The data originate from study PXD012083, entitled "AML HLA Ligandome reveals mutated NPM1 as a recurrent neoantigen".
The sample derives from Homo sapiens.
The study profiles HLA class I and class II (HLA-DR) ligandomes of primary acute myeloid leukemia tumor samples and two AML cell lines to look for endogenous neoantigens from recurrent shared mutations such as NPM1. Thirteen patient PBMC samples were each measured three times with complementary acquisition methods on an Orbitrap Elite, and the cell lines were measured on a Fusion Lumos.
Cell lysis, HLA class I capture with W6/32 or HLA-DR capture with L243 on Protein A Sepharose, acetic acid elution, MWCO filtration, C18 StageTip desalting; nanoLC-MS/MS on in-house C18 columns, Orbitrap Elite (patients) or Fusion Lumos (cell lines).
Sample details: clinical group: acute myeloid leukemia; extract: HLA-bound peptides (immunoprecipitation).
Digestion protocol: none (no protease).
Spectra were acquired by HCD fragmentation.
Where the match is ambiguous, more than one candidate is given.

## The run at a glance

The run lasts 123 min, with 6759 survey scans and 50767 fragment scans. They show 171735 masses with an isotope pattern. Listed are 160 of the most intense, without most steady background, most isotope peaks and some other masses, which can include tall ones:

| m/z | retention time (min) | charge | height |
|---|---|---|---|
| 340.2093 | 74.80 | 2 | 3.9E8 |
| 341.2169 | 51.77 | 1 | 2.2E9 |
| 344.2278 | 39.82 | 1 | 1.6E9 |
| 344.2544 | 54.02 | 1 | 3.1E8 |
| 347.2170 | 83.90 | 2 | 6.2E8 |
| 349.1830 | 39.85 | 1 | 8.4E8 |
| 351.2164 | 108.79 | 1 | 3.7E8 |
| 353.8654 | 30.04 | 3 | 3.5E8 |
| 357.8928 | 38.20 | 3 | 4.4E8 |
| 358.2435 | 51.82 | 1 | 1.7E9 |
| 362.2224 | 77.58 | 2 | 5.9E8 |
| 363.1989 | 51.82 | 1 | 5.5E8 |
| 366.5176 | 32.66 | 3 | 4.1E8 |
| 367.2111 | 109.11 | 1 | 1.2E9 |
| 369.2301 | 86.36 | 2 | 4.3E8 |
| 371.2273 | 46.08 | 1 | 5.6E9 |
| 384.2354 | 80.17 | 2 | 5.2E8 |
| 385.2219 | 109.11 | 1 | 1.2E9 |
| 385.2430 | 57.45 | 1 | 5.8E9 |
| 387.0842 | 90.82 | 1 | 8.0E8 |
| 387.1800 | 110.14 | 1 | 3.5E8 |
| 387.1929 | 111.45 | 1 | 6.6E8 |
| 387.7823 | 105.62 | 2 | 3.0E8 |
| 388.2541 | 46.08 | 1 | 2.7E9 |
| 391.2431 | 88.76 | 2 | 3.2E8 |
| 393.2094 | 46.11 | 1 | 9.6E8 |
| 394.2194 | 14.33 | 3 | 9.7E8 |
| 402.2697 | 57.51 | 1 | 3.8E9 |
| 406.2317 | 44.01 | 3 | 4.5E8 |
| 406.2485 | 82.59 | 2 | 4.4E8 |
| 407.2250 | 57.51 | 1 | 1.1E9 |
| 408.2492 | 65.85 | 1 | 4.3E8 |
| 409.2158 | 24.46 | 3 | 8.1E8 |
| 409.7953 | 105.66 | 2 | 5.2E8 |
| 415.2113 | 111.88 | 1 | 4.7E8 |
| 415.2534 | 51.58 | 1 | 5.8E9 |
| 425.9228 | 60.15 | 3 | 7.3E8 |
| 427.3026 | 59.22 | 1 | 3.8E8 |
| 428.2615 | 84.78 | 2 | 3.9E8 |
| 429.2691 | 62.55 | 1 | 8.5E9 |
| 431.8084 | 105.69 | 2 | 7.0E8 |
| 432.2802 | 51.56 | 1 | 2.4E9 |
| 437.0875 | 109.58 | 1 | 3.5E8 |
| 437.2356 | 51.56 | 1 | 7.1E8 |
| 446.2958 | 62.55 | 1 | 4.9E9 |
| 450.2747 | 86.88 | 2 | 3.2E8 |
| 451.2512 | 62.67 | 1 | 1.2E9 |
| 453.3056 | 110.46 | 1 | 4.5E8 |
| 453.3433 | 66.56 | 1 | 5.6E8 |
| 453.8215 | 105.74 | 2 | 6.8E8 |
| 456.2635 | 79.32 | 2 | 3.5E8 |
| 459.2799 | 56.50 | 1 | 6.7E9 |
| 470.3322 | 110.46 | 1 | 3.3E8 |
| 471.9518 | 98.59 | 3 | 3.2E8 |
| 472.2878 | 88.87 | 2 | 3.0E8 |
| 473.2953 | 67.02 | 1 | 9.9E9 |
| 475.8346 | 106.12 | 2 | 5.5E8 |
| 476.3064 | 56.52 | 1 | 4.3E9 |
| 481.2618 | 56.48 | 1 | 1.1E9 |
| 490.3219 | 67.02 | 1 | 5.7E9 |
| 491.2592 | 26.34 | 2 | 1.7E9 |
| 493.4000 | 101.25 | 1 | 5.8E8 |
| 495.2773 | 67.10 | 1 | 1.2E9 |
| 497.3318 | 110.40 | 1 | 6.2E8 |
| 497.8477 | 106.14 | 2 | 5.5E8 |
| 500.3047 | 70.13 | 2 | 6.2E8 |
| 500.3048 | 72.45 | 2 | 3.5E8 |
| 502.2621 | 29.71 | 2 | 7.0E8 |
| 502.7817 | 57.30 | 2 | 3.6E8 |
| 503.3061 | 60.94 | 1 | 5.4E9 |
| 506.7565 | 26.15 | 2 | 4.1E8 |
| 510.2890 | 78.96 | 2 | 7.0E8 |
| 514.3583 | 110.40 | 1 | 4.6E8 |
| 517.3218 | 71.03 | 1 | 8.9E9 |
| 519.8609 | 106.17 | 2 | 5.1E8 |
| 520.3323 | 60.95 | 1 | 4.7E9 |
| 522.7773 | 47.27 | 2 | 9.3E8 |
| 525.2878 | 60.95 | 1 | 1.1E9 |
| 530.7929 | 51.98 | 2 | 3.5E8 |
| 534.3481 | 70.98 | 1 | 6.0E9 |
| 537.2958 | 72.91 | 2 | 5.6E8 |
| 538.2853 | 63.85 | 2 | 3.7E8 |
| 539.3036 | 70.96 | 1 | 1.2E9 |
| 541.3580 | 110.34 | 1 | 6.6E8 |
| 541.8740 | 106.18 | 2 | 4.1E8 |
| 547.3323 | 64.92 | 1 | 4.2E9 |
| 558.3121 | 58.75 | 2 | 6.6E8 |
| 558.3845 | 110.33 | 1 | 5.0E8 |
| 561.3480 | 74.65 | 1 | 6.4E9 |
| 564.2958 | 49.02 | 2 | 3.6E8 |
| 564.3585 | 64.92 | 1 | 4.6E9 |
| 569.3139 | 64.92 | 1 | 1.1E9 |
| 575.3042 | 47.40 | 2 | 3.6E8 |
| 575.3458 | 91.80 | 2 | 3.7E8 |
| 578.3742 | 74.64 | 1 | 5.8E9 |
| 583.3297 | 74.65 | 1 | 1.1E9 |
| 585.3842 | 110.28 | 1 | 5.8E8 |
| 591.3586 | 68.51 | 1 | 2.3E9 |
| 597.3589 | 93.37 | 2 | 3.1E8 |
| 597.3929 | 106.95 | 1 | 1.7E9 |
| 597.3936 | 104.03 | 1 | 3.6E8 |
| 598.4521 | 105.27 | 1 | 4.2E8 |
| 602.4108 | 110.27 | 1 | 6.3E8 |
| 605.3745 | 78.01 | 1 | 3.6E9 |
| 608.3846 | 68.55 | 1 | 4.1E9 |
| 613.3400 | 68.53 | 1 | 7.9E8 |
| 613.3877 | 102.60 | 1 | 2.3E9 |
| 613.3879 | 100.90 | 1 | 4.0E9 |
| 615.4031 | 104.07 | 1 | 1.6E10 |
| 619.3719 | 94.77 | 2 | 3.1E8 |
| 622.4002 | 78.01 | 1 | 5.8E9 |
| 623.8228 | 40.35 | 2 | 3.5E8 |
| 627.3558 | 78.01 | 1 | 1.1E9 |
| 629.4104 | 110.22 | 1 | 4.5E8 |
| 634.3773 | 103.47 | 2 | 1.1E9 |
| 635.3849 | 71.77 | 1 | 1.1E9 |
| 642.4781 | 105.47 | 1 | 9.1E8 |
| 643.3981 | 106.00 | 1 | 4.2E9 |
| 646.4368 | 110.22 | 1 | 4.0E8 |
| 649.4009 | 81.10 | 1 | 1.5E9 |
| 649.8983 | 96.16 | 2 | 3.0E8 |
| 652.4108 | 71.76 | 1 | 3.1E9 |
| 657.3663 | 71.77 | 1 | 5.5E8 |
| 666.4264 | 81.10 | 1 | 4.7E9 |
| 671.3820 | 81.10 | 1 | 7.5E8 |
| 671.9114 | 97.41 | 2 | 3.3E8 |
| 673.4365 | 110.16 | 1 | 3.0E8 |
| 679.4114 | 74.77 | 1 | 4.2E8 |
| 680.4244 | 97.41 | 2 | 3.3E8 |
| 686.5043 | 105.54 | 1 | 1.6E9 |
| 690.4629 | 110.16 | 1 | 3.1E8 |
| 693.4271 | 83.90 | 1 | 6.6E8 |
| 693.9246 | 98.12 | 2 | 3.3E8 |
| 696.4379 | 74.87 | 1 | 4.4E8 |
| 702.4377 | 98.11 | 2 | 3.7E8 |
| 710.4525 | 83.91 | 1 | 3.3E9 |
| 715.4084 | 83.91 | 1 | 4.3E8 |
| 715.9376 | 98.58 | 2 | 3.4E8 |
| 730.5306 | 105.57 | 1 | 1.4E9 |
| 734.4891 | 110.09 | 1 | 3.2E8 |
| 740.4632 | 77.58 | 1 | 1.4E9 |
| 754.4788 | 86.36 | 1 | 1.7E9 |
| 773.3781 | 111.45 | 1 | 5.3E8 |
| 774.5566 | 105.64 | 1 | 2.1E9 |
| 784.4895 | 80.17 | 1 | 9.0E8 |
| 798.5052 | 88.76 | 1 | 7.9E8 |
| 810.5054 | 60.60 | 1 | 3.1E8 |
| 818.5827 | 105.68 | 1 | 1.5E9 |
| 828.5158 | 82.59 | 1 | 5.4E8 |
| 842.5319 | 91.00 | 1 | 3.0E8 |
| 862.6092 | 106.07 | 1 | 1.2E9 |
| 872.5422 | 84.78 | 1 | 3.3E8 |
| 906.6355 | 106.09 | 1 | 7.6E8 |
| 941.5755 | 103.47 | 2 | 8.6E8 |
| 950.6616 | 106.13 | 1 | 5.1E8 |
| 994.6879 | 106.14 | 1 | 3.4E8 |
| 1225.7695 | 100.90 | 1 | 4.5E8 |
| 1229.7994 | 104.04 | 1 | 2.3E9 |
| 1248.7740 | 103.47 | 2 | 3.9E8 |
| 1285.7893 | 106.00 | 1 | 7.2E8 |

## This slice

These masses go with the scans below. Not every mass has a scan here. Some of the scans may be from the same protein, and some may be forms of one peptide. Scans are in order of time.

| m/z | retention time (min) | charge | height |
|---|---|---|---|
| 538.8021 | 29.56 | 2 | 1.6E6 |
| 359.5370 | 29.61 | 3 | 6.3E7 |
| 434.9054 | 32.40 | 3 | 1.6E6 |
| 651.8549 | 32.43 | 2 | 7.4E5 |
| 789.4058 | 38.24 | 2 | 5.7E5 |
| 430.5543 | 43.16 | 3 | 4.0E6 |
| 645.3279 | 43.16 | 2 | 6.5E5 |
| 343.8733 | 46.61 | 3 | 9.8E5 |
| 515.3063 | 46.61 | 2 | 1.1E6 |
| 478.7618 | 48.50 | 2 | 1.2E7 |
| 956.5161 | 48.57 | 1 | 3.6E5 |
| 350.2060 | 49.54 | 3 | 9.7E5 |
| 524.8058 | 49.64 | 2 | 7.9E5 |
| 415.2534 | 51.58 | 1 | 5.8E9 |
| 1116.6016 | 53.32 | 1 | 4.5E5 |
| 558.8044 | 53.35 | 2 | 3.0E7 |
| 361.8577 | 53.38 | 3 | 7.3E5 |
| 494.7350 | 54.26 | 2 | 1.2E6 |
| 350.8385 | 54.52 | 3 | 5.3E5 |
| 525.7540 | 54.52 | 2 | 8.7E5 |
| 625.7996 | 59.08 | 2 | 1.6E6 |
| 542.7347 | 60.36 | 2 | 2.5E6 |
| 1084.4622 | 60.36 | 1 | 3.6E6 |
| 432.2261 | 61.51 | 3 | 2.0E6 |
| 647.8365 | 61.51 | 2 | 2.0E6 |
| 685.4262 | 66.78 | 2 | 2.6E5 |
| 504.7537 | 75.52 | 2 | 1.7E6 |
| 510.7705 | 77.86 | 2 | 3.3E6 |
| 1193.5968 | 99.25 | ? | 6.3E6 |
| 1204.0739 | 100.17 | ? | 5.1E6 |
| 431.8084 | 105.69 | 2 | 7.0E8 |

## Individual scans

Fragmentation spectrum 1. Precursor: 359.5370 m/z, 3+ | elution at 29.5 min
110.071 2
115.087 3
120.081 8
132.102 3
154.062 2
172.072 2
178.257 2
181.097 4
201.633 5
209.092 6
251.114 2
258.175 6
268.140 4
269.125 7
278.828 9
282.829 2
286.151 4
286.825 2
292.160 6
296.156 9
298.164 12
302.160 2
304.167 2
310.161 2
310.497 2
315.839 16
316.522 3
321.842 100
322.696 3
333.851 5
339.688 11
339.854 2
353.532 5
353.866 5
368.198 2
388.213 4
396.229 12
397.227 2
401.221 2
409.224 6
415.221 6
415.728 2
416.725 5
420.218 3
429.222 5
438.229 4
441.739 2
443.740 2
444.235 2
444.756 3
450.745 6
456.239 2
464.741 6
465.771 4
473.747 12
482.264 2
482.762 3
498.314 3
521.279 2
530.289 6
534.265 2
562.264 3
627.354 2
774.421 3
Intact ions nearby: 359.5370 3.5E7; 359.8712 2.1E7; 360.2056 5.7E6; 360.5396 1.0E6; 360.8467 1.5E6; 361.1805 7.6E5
Annotated peaks: y1 at 132.102, y4 2+ at 258.175, y5 2+ at 322.696, y6 2+ at 396.229, y7 3+ at 316.522, b2 at 286.151, b4 at 562.264, y4-NH3 at 498.314, y5-NH3 at 627.354, y6-NH3 at 774.421, y7-NH3 2+ at 465.771, b2-H2O at 268.140, b2-NH3 at 269.125, b6-NH3 2+ at 429.222, b7-NH3 2+ at 464.741, a4 at 534.265, precursor-H2O 3+ at 353.532, precursor-NH3 3+ at 353.866, imm F at 120.081
Best hit: ERFERRAL
Match confidence: firm
Close rivals: none close
Source protein: Protein phosphatase 1 regulatory subunit 12C (PPP1R12C, Q9BZL4)

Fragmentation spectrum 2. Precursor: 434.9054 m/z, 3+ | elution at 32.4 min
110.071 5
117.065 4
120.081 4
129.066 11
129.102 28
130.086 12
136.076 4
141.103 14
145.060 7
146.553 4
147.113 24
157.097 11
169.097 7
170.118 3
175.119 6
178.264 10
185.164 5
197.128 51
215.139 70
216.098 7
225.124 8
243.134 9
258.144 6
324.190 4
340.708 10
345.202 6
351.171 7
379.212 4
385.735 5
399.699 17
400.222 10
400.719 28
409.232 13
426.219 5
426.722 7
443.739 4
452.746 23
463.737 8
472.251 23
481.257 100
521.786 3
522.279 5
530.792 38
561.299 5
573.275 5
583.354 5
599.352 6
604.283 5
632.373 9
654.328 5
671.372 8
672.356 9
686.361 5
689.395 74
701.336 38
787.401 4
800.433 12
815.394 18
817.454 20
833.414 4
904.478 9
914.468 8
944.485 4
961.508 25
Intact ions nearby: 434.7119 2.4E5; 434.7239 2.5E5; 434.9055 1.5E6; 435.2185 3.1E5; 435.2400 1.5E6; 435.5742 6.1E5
Annotated peaks: y1 at 147.113, y5 at 632.373, y6 at 689.395, y6 2+ at 345.202, y7 at 817.454, y7 2+ at 409.232, y8 at 904.478, y8 2+ at 452.746, y9 at 961.508, y9 2+ at 481.257, y10 2+ at 530.792, b2 at 243.134, b9 at 914.468, y1-H2O at 129.102, y1-NH3 at 130.086, y2-H2O at 258.144, y7-NH3 at 800.433, y7-H2O 2+ at 400.222, y7-NH3 2+ at 400.719, y8-H2O 2+ at 443.739, y9-NH3 at 944.485, y9-H2O 2+ at 472.251, y10-H2O 2+ at 521.786, y10-NH3 2+ at 522.279, b2-H2O at 225.124, b3-H2O at 324.190, a2 at 215.139, internal GS-CO at 117.065, internal GS at 145.060, internal VG at 157.097, internal SQ at 216.098
Best hit: EIVGSQGSRLEK
Match confidence: firm
Close rivals: none close
Source protein: Copine-8 (CPNE8, Q86YQ8)

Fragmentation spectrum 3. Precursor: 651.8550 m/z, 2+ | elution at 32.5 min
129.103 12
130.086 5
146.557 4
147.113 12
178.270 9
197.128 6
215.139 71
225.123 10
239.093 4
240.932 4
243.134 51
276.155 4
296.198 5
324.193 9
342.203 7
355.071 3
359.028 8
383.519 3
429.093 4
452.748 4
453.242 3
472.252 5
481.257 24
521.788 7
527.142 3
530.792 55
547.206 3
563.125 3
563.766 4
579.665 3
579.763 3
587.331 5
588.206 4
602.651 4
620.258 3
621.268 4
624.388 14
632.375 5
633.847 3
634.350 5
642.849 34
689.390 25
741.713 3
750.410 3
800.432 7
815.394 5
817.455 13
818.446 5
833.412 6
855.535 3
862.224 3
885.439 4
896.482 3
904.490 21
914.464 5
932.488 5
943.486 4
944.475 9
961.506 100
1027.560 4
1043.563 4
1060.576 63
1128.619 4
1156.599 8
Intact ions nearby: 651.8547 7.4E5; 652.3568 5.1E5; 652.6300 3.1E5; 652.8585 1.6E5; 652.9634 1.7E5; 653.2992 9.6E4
The same neutral mass as scan 2, in a different charge state and at about the same time. The peaks in common include that scan's y5, y6, y7, y8, y8 2+, y9, y9 2+ and y10 2+.
Annotated peaks: y1 at 147.113, y2 at 276.155, y5 at 632.375, y6 at 689.390, y7 at 817.455, y8 at 904.490, y8 2+ at 452.748, y9 at 961.506, y9 2+ at 481.257, y10 at 1060.576, y10 2+ at 530.792, y11 2+ at 587.331, b2 at 243.134, b3 at 342.203, b9 at 914.464, b10 at 1027.560, b11 at 1156.599, y1-H2O at 129.103, y1-NH3 at 130.086, y7-NH3 at 800.432, y9-H2O at 943.486, y9-NH3 at 944.475, y9-H2O 2+ at 472.252, y10-H2O 2+ at 521.788, b2-H2O at 225.123, b3-H2O at 324.193, a2 at 215.139, precursor-H2O 2+ at 642.849
Best hit: EIVGSQGSRLEK
Match confidence: firm
Close rivals: none close
Source protein: Copine-8 (CPNE8, Q86YQ8)

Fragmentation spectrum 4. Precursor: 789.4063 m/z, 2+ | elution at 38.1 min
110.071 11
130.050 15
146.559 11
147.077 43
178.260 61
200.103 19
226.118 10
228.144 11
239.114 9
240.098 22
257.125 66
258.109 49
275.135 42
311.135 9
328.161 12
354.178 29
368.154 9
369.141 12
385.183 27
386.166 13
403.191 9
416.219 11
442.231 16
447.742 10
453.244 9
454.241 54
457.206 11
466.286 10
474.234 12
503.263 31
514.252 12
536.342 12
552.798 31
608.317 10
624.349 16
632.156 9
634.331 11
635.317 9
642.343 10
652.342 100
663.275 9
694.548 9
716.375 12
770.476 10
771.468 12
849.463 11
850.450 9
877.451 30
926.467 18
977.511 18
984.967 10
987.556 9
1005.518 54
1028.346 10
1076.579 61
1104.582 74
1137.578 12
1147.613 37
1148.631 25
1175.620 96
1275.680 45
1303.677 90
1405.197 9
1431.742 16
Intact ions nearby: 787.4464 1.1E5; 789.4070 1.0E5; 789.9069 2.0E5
Annotated peaks: y1 at 147.077, y2 at 275.135, y3 at 403.191, y4 at 474.234, y8 at 926.467, b2 at 228.144, b4 at 454.241, b6 at 652.342, b8 at 877.451, b9 at 1005.518, b9 2+ at 503.263, b10 at 1104.582, b10 2+ at 552.798, b11 at 1175.620, b12 at 1303.677, b13 at 1431.742, b13 2+ at 716.375, y1-NH3 at 130.050, y2-H2O at 257.125, y2-NH3 at 258.109, y3-H2O at 385.183, y3-NH3 at 386.166, y4-NH3 at 457.206, b6-H2O at 634.331, b6-NH3 at 635.317, a6 at 624.349, a8 at 849.463, a12 at 1275.680, internal AQ at 200.103, internal PQ at 226.118, internal AQQ at 328.161, internal PQQ at 354.178, internal PQQV at 453.244
Best hit: RAPEPTPQQVAQQQ
Match confidence: firm
Close rivals: none close
Source protein: Chromodomain-helicase-DNA-binding protein 4 (CHD4, Q14839)

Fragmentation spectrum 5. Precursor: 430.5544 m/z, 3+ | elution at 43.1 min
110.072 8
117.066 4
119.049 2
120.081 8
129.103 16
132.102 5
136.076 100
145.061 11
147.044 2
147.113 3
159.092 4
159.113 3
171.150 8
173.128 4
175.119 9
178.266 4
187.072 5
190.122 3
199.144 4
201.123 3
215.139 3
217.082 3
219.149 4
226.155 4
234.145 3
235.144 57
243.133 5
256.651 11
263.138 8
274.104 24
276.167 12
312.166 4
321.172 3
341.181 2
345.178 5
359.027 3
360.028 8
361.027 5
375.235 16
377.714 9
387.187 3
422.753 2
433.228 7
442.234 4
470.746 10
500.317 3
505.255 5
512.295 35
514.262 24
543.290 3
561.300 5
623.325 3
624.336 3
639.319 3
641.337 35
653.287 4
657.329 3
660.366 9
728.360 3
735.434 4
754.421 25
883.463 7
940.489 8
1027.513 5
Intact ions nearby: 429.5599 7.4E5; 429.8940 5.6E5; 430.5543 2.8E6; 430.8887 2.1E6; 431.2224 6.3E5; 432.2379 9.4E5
Annotated peaks: y1 at 175.119, y2 at 276.167, y3 at 375.235, y4 at 512.295, y4 2+ at 256.651, y5 at 641.337, y5 2+ at 321.172, y6 at 754.421, y6 2+ at 377.714, y7 at 883.463, y7 2+ at 442.234, y8 at 940.489, y8 2+ at 470.746, y9 at 1027.513, y9 2+ at 514.262, b2 at 263.138, y5-H2O at 623.325, y5-H2O 2+ at 312.166, y7-H2O 2+ at 433.228, y9-H2O 2+ at 505.255, a2 at 235.144, internal SG-CO at 117.066, internal SG at 145.061, internal VT-CO at 173.128, internal GE at 187.072, internal VT at 201.123, internal EL-CO at 215.139, internal EL at 243.133, internal SGE at 274.104, internal SGEL at 387.187, imm H at 110.072, imm Y at 136.076
Best hit: YVSGELEHVTR
Match confidence: firm
Close rivals: none close
Source protein: ATP-dependent 6-phosphofructokinase, liver type (PFKL, P17858)

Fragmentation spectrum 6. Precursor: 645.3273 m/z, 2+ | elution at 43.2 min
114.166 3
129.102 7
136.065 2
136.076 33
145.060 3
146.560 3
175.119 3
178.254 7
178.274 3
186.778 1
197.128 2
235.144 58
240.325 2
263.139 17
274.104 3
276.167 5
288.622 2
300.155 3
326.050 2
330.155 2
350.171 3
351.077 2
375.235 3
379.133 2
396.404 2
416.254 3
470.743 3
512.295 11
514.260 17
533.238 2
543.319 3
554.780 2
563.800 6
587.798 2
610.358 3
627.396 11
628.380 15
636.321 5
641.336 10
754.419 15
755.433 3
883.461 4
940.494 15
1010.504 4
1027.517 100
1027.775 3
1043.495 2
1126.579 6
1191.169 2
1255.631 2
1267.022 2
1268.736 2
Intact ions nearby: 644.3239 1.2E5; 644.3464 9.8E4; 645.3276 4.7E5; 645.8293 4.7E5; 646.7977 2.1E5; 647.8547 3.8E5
The same neutral mass as scan 5, at another charge and at about the same time. Shared peaks include scan 5's y4, y5, y6, y7, y8, y8 2+, y9 and y9 2+.
Annotated peaks: y1 at 175.119, y2 at 276.167, y3 at 375.235, y4 at 512.295, y5 at 641.336, y6 at 754.419, y7 at 883.461, y8 at 940.494, y8 2+ at 470.743, y9 at 1027.517, y9 2+ at 514.260, y10 at 1126.579, y10 2+ at 563.800, b2 at 263.139, b3 at 350.171, a2 at 235.144, precursor-H2O 2+ at 636.321, internal SG at 145.060, internal SGE at 274.104, internal GEL at 300.155, imm Y at 136.076
Best hit: YVSGELEHVTR
Match confidence: firm
Close rivals: none close
Source protein: ATP-dependent 6-phosphofructokinase, liver type (PFKL, P17858)

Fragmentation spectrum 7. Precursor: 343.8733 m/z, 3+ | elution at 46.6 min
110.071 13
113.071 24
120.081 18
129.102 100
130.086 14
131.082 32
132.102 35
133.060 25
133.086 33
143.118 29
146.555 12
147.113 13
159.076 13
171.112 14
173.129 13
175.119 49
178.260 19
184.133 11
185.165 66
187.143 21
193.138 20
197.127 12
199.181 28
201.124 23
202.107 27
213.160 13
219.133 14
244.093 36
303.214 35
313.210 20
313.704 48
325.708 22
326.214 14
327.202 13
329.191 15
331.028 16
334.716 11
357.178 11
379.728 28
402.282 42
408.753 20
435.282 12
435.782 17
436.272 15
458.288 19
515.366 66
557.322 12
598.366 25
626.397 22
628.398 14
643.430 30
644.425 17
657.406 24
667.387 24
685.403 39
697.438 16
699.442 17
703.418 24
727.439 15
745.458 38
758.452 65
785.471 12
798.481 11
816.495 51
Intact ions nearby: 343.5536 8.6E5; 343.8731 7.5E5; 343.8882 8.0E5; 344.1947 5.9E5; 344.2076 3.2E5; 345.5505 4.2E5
Annotated peaks: y1 at 175.119, y2 at 303.214, y3 at 402.282, y4 at 515.366, y5 at 643.430, y6 at 758.452, y6 2+ at 379.728, y7 2+ at 436.272, b2 at 159.076, y5-NH3 at 626.397, y5-NH3 2+ at 313.704, a2 at 131.082, internal IDQ at 357.178
Best hit: GTIDQLVKR
Match confidence: firm
Close rivals: none close
Source protein: SURP and G-patch domain-containing protein 2 (SUGP2, Q8IX01)

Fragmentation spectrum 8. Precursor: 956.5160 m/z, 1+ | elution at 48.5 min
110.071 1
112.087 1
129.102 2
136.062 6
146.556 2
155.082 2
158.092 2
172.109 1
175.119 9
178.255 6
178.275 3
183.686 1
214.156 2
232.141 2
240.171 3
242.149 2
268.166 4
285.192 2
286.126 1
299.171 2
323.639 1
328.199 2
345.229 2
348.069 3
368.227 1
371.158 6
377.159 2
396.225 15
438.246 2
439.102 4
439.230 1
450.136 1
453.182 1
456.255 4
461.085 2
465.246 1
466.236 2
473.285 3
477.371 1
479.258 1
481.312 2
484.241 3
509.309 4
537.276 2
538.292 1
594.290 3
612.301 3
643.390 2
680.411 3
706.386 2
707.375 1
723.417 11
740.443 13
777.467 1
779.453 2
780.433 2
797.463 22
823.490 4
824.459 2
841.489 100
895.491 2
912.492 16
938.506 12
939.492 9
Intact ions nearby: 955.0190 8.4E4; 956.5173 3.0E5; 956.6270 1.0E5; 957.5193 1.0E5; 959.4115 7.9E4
Annotated peaks: y1 at 175.119, y2 at 232.141, y3 at 345.229, y4 at 473.285, y6 at 643.390, y7 at 740.443, y8 at 841.489, b4 at 371.158, b5 at 484.241, b6 at 612.301, y4-NH3 at 456.255, y7-NH3 at 723.417, y8-NH3 at 824.459, b6-H2O at 594.290, b7-H2O at 707.375, precursor-H2O at 938.506, precursor-NH3 at 939.492, internal PG at 155.082, internal IQ-CO at 214.156, internal IQ at 242.149, internal PGI at 268.166, internal GIQ at 299.171, internal PGIQ at 396.225, internal PGIQI at 509.309, imm R-NH3 at 112.087
Best hit: DTPGIQIGR
Match confidence: firm
Close rivals: none close
Source protein: Medium-chain specific acyl-CoA dehydrogenase, mitochondrial (ACADM, P11310)

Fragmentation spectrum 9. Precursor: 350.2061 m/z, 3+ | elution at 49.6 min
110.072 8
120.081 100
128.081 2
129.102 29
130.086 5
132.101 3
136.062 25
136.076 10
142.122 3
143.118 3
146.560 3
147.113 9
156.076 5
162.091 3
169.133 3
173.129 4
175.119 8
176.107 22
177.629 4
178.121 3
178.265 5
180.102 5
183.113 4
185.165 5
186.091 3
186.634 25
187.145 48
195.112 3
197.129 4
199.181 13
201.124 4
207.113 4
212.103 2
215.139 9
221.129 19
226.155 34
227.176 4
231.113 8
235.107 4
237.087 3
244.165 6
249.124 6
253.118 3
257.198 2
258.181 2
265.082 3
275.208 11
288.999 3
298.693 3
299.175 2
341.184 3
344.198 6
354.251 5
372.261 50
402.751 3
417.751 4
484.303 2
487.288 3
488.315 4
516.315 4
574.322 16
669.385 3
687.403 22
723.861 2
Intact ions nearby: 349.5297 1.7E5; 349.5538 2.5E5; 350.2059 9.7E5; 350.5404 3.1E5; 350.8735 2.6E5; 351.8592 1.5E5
Annotated peaks: y1 at 147.113, y2 at 275.208, y3 at 372.261, y3 2+ at 186.634, y4 at 487.288, y5 at 574.322, y6 at 687.403, b2 at 249.124, y1-H2O at 129.102, y1-NH3 at 130.086, y2-H2O at 257.198, y2-NH3 at 258.181, y3-H2O at 354.251, y3-NH3 2+ at 178.121, b2-H2O at 231.113, a2 at 221.129, internal LS-CO at 173.129, internal LS-H2O at 183.113, internal TI-CO at 187.145, internal TI-H2O at 197.129, internal IL-CO at 199.181, internal LS at 201.124, internal TI at 215.139, internal PK at 226.155, internal IL at 227.176, internal DPK at 341.184, imm F at 120.081
Best hit: FTILSDPKK
Match confidence: firm
Close rivals: none close
Source protein: DnaJ homolog subfamily C member 7 (DNAJC7, Q99615)

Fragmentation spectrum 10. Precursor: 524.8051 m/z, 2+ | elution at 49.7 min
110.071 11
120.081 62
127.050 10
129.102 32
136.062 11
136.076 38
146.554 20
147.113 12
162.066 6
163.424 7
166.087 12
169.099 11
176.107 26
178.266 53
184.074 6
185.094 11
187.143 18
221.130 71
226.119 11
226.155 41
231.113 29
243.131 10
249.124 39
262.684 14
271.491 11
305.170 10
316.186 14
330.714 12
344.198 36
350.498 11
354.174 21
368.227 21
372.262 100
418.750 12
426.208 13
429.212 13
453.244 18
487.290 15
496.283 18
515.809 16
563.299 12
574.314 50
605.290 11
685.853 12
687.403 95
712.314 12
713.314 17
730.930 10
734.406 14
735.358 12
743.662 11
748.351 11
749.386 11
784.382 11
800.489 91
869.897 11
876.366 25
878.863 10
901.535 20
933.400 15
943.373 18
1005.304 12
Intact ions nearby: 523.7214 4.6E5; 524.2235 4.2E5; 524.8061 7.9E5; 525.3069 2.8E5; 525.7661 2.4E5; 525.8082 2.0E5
The same neutral mass as scan 9, in a different charge state and at about the same time. The peaks in common include that scan's b2, y1, y3, y4, y5 and y6.
Annotated peaks: y1 at 147.113, y3 at 372.262, y4 at 487.290, y5 at 574.314, y6 at 687.403, y7 at 800.489, y8 at 901.535, b2 at 249.124, y1-H2O at 129.102, b2-H2O at 231.113, b3-H2O at 344.198, a2 at 221.130, internal PK at 226.155, imm F at 120.081
Best hit: FTILSDPKK
Match confidence: firm
Close rivals: none close
Source protein: DnaJ homolog subfamily C member 7 (DNAJC7, Q99615)

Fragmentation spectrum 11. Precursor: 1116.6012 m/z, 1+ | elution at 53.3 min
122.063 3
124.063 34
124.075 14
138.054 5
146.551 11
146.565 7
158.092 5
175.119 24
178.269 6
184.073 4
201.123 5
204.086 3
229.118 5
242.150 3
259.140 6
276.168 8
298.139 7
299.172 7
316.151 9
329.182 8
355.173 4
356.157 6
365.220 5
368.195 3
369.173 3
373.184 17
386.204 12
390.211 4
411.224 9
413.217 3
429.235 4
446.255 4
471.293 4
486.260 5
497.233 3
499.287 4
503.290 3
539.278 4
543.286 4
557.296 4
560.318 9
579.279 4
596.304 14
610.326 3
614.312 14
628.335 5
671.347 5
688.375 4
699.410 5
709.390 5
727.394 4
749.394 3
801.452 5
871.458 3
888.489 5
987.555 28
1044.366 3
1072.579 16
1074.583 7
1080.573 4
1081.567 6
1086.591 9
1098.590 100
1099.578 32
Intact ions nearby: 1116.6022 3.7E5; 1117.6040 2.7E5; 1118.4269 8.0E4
Annotated peaks: y1 at 175.119, y2 at 276.168, y3 at 390.211, y4 at 503.290, y5 at 560.318, y6 at 688.375, y7 at 801.452, y8 at 888.489, y9 at 987.555, b2 at 229.118, b3 at 316.151, b4 at 429.235, b5 at 557.296, b6 at 614.312, b7 at 727.394, y5-NH3 at 543.286, y6-NH3 at 671.347, y8-NH3 at 871.458, b5-H2O at 539.278, b6-H2O at 596.304, b7-H2O at 709.390, a2 at 201.123, precursor-H2O at 1098.590, precursor-NH3 at 1099.578, internal LQ at 242.150, internal LQG at 299.172, internal SLQ at 329.182, internal SLQG at 386.204, internal QGIN at 413.217
Best hit: EVSLQGINTR
Match confidence: firm
Close rivals: none close
Source protein: Actin-binding protein WASF2 (WASF2, Q9Y6W5)

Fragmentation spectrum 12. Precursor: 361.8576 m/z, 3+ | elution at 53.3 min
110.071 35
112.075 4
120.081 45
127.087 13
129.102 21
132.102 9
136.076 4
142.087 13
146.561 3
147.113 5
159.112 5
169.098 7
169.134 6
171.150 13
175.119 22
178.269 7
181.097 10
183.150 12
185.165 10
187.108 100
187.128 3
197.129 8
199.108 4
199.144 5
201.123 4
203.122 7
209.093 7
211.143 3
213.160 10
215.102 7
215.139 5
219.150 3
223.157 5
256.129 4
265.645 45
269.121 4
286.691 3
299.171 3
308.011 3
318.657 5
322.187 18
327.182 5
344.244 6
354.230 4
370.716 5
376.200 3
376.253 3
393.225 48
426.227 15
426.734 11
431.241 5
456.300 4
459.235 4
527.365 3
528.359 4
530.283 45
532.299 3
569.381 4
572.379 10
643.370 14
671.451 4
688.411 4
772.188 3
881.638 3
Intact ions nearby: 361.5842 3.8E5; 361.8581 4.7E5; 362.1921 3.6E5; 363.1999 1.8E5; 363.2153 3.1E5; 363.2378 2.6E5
Annotated peaks: y1 at 175.119, y2 at 322.187, y3 at 393.225, y4 at 530.283, y4 2+ at 265.645, y5 at 643.370, y6 2+ at 370.716, b2 at 215.102, y3-NH3 at 376.200, y7-H2O 2+ at 426.227, a2 at 187.108, internal PI-CO at 183.150, internal PI at 211.143, imm H at 110.071, imm F at 120.081
Best hit: DVEPIHAFR
Match confidence: firm
Close rivals: none close
Source protein: Striatin-4 (STRN4, Q9NRL3)

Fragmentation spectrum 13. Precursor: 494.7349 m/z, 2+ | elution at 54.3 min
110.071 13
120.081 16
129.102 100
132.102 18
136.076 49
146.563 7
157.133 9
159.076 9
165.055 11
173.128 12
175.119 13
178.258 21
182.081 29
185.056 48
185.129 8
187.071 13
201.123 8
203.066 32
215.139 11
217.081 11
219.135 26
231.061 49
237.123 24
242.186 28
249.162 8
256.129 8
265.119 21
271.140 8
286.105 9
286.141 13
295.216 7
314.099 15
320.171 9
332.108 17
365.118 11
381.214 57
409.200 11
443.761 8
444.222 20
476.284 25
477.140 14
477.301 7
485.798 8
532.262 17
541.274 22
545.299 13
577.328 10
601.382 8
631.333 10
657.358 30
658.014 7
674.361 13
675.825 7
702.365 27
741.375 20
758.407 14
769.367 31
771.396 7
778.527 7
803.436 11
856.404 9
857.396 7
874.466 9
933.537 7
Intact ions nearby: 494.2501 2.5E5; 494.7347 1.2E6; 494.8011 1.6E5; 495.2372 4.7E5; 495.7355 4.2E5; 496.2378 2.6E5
Annotated peaks: y1 at 182.081, y3 at 381.214, y5 at 657.358, y6 at 758.407, b2 at 231.061, b3 at 332.108, y4-H2O at 476.284, y6-NH3 at 741.375, y7-NH3 at 856.404, b3-H2O at 314.099, a2 at 203.066, imm Y at 136.076
Best hit: DDTYIKAY
Match confidence: tentative
Close rivals: none close
Source protein: DnaJ homolog subfamily C member 7 (DNAJC7, Q99615), if the peptide is right

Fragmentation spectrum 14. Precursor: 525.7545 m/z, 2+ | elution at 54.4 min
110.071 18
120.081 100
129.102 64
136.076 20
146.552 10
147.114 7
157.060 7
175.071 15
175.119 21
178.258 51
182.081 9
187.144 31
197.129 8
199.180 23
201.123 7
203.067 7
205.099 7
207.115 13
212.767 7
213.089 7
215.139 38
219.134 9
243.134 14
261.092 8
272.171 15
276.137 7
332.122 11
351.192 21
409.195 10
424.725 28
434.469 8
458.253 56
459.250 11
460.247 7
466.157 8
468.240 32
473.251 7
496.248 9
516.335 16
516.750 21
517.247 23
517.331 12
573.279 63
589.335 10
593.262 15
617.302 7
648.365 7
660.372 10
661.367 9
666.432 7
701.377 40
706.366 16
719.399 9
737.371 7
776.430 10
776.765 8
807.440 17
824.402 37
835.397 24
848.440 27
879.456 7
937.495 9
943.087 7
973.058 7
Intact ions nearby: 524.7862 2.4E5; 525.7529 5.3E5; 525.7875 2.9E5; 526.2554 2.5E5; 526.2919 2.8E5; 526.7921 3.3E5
Annotated peaks: y1 at 175.119, y2 at 272.171, y3 at 458.253, y4 at 573.279, y5 at 701.377, y5 2+ at 351.192, y6 at 848.440, y6 2+ at 424.725, y7 2+ at 468.240, b2 at 203.067, b5 at 593.262, b3-H2O at 332.122, a2 at 175.071, precursor-H2O 2+ at 516.750, precursor-NH3 2+ at 517.247, imm F at 120.081
Best hit: DSFKDWPR
Match confidence: firm
Close rivals: none close
Source protein: Baculoviral IAP repeat-containing protein 1 (NAIP, Q13075)

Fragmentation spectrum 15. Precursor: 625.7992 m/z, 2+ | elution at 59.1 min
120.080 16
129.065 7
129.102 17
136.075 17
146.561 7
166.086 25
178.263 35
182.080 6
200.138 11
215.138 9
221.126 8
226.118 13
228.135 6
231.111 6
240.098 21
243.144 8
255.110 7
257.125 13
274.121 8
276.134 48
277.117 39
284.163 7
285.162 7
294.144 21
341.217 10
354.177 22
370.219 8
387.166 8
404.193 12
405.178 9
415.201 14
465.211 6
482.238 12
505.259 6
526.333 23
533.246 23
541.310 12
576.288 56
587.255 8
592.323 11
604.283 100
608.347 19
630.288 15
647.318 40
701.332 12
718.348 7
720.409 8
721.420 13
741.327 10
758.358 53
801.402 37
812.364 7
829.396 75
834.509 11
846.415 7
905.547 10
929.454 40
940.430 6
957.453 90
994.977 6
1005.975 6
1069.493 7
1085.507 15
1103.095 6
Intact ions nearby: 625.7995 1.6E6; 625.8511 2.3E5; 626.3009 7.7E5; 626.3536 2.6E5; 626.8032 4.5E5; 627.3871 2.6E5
Annotated peaks: y1 at 166.086, y2 at 294.144, y6 at 647.318, y7 at 718.348, b4 at 533.246, b5 at 604.283, b6 at 701.332, b7 at 758.358, b8 at 829.396, b8 2+ at 415.201, b9 at 957.453, b10 at 1085.507, y2-H2O at 276.134, y2-NH3 at 277.117, y3-H2O at 404.193, y3-NH3 at 405.178, y6-NH3 at 630.288, b2-NH3 at 255.110, b5-NH3 at 587.255, b7-NH3 at 741.327, b8-NH3 at 812.364, b9-NH3 at 940.430, a5 at 576.288, a8 at 801.402, a9 at 929.454, internal GA at 129.065, internal APG at 226.118, internal QQ at 257.125, internal PGAQ at 354.177, internal PGAQQ at 482.238, imm F at 120.080
Best hit: DRFNAPGAQQF
Match confidence: firm
Close rivals: none close
Source protein: Chromodomain-helicase-DNA-binding protein 4 (CHD4, Q14839) (or a close relative)

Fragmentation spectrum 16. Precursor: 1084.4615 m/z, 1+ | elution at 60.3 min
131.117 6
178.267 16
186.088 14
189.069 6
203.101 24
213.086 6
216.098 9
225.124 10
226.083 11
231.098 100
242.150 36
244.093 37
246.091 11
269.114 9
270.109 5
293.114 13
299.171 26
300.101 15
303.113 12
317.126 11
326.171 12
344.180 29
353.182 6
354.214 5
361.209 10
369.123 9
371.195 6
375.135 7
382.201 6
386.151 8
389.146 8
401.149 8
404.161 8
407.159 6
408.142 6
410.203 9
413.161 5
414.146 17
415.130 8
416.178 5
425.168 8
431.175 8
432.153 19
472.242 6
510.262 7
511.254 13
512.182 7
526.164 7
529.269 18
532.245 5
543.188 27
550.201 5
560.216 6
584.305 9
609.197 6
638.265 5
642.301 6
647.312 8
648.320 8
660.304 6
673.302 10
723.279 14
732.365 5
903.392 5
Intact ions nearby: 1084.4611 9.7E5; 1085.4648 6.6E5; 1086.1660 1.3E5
Annotated peaks: y3 at 425.168, b2 at 231.098, b3 at 344.180, b4 at 472.242, b5 at 529.269, b6 at 660.304, b8 at 903.392, y2-H2O at 293.114, y3-H2O at 407.159, y6-H2O at 723.279, b5-H2O at 511.254, b6-H2O at 642.301, a2 at 203.101, internal LQG at 299.171, internal GMN at 303.113, internal QGM at 317.126, internal ELQ-H2O at 353.182, internal ELQ at 371.195, internal MNE at 375.135, internal QGMN at 431.175, internal GMNE at 432.153
Best hit: TELQGMNEY
Match confidence: firm
Close rivals: none close
Source protein: Chromodomain-helicase-DNA-binding protein 4 (CHD4, Q14839)

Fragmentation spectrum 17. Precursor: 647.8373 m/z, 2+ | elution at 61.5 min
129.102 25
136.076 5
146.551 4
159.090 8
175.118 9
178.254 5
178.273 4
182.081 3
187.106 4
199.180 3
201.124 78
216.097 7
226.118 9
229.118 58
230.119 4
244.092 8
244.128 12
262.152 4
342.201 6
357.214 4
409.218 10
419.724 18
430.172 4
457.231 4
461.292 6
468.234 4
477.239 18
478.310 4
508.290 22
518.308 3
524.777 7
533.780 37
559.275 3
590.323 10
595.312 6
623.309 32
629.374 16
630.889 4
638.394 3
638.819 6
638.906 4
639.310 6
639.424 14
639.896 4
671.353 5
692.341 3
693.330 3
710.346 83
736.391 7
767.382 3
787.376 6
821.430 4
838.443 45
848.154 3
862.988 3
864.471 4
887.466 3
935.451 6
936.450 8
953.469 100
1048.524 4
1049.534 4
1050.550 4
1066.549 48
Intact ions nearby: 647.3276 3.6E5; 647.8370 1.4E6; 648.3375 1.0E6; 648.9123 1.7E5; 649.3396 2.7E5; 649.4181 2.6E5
Annotated peaks: y1 at 175.118, y2 at 262.152, y3 at 409.218, y4 at 508.290, y5 at 623.309, y6 at 710.346, y7 at 838.443, y7 2+ at 419.724, y8 at 953.469, y8 2+ at 477.239, y9 at 1066.549, y9 2+ at 533.780, y10 2+ at 590.323, b2 at 229.118, b3 at 342.201, b4 at 457.231, b7 at 787.376, y6-H2O at 692.341, y6-NH3 at 693.330, y8-H2O at 935.451, y8-NH3 at 936.450, y8-H2O 2+ at 468.234, y9-NH3 at 1049.534, y9-H2O 2+ at 524.777, a2 at 201.124, precursor-H2O 2+ at 638.819, internal DK at 244.128, internal IDK at 357.214
Best hit: DIIDKSDVFSR
Match confidence: firm
Close rivals: none close
Source protein: SURP and G-patch domain-containing protein 2 (SUGP2, Q8IX01)

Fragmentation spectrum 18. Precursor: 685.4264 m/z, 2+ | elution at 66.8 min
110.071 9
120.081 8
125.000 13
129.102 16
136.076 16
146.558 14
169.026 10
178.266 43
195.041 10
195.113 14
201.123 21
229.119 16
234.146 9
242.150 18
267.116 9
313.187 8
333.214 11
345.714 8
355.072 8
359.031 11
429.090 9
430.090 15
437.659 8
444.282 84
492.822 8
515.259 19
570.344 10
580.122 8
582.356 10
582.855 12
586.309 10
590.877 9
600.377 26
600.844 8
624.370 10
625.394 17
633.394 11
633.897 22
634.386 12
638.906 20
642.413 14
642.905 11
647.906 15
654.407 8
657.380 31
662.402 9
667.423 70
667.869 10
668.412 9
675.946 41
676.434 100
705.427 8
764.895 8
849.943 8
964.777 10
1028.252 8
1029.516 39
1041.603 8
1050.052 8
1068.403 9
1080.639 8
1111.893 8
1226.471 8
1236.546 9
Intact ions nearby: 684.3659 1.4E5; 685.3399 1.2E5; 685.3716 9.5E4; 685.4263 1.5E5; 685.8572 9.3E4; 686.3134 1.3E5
Annotated peaks: nothing assigned
Best hit: unknown

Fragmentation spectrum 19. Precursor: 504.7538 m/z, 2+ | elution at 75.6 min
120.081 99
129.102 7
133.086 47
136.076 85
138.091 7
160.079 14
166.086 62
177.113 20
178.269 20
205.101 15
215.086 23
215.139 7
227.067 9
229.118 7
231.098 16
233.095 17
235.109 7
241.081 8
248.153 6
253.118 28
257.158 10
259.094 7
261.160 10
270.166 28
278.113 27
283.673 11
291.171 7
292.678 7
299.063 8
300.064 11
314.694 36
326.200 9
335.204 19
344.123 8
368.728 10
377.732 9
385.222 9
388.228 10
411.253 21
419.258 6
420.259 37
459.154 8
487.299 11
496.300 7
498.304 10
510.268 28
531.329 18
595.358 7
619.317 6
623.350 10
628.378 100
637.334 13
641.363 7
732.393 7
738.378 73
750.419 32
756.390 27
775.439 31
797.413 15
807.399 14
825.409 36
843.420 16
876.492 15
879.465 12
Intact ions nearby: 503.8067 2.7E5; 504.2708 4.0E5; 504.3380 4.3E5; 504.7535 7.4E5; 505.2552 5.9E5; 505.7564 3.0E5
Annotated peaks: y1 at 166.086, y2 at 253.118, y5 at 637.334, y6 at 750.419, y7 at 879.465, b2 at 259.094, b5 at 641.363, b6 at 756.390, b7 at 843.420, y2-H2O at 235.109, y5-H2O at 619.317, y6-H2O at 732.393, b2-H2O at 241.081, b4-H2O at 510.268, b5-H2O at 623.350, b6-H2O at 738.378, b7-H2O at 825.409, a2 at 231.098, internal RLD at 385.222, internal LRLD at 498.304, imm F at 120.081
Best hit: EELRLDSF
Match confidence: firm
Close rivals: none close
Source protein: Baculoviral IAP repeat-containing protein 1 (NAIP, Q13075)

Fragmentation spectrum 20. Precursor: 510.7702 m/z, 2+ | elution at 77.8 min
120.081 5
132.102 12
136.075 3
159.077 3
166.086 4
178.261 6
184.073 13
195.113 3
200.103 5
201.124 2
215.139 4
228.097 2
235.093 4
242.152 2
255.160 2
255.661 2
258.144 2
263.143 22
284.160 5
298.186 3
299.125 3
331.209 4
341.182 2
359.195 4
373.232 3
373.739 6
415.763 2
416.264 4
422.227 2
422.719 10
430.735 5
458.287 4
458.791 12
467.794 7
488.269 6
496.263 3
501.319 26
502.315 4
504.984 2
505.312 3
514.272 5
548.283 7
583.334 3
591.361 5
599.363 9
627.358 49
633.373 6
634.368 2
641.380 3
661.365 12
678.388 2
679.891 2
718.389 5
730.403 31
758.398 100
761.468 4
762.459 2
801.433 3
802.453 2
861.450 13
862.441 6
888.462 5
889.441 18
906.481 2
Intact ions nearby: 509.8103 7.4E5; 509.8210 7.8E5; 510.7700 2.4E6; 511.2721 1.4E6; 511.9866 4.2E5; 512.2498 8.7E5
Annotated peaks: y1 at 132.102, y2 at 263.143, b5 at 514.272, b6 at 627.358, b7 at 758.398, b8 at 889.441, b5-H2O at 496.263, a6 at 599.363, a7 at 730.403, a8 at 861.450, internal TL at 215.139
Best hit: NRAATLMML
Match confidence: firm
Close rivals: none close
Source protein: DnaJ homolog subfamily C member 7 (DNAJC7, Q99615)

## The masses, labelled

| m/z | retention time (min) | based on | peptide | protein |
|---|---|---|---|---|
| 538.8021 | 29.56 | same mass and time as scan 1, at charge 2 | ERFERRAL | PPP1R12C |
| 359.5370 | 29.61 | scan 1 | ERFERRAL | PPP1R12C |
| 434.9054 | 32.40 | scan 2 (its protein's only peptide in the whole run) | EIVGSQGSRLEK | CPNE8 (rests on one peptide) |
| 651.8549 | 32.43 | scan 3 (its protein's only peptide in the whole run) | EIVGSQGSRLEK | CPNE8 (rests on one peptide) |
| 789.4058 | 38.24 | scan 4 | RAPEPTPQQVAQQQ | CHD4 |
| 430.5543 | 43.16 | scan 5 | YVSGELEHVTR | PFKL |
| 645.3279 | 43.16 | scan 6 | YVSGELEHVTR | PFKL |
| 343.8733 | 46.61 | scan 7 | GTIDQLVKR | SUGP2 |
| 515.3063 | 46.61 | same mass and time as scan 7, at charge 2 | GTIDQLVKR | SUGP2 |
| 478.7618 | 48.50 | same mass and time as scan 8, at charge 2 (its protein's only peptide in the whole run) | DTPGIQIGR | ACADM (rests on one peptide) |
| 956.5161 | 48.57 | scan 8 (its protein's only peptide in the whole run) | DTPGIQIGR | ACADM (rests on one peptide) |
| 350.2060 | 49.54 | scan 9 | FTILSDPKK | DNAJC7 |
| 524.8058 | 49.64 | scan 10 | FTILSDPKK | DNAJC7 |
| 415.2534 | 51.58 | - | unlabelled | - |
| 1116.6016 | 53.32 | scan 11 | EVSLQGINTR | WASF2 |
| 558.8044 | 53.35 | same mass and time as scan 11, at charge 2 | EVSLQGINTR | WASF2 |
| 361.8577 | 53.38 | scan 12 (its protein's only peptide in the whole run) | DVEPIHAFR | STRN4 (rests on one peptide) |
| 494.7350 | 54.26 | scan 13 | DDTYIKAY (uncertain) | DNAJC7, if the peptide is right |
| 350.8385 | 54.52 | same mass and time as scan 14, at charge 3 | DSFKDWPR | NAIP |
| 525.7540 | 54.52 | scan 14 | DSFKDWPR | NAIP |
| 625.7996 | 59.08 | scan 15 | DRFNAPGAQQF | CHD4 (or a close relative) |
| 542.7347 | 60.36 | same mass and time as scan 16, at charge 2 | TELQGMNEY | CHD4 |
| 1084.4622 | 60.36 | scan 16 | TELQGMNEY | CHD4 |
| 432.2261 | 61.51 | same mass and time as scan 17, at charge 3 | DIIDKSDVFSR | SUGP2 |
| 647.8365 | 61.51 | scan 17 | DIIDKSDVFSR | SUGP2 |
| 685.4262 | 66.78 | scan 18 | unlabelled | - |
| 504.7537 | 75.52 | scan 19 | EELRLDSF | NAIP |
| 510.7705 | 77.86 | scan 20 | NRAATLMML | DNAJC7 |
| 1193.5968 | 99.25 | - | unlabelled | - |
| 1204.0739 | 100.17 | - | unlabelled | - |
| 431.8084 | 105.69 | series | likely a PEG-type polymer or detergent, one of a series 44.026 Da apart in neutral mass | - |

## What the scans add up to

- Scans 4, 15 and 16: 3 peptides of Chromodomain-helicase-DNA-binding protein 4 (CHD4, Q14839). These scans cover residues 1110-1120, 1268-1276 and 1899-1912 of its 1912 residues. 1 of the peptides could also come from a close relative.
- Scans 7 and 17: 2 peptides of SURP and G-patch domain-containing protein 2 (SUGP2, Q8IX01). These scans cover residues 317-327 and 588-596 of its 1082 residues.
- Scans 9, 10 and 20: 2 peptides of DnaJ homolog subfamily C member 7 (DNAJC7, Q99615). These scans cover residues 67-75 and 435-443 of its 494 residues. Scan 13 may belong here too.
- Scans 14 and 19: 2 peptides of Baculoviral IAP repeat-containing protein 1 (NAIP, Q13075). These scans cover residues 278-290 of its 1403 residues.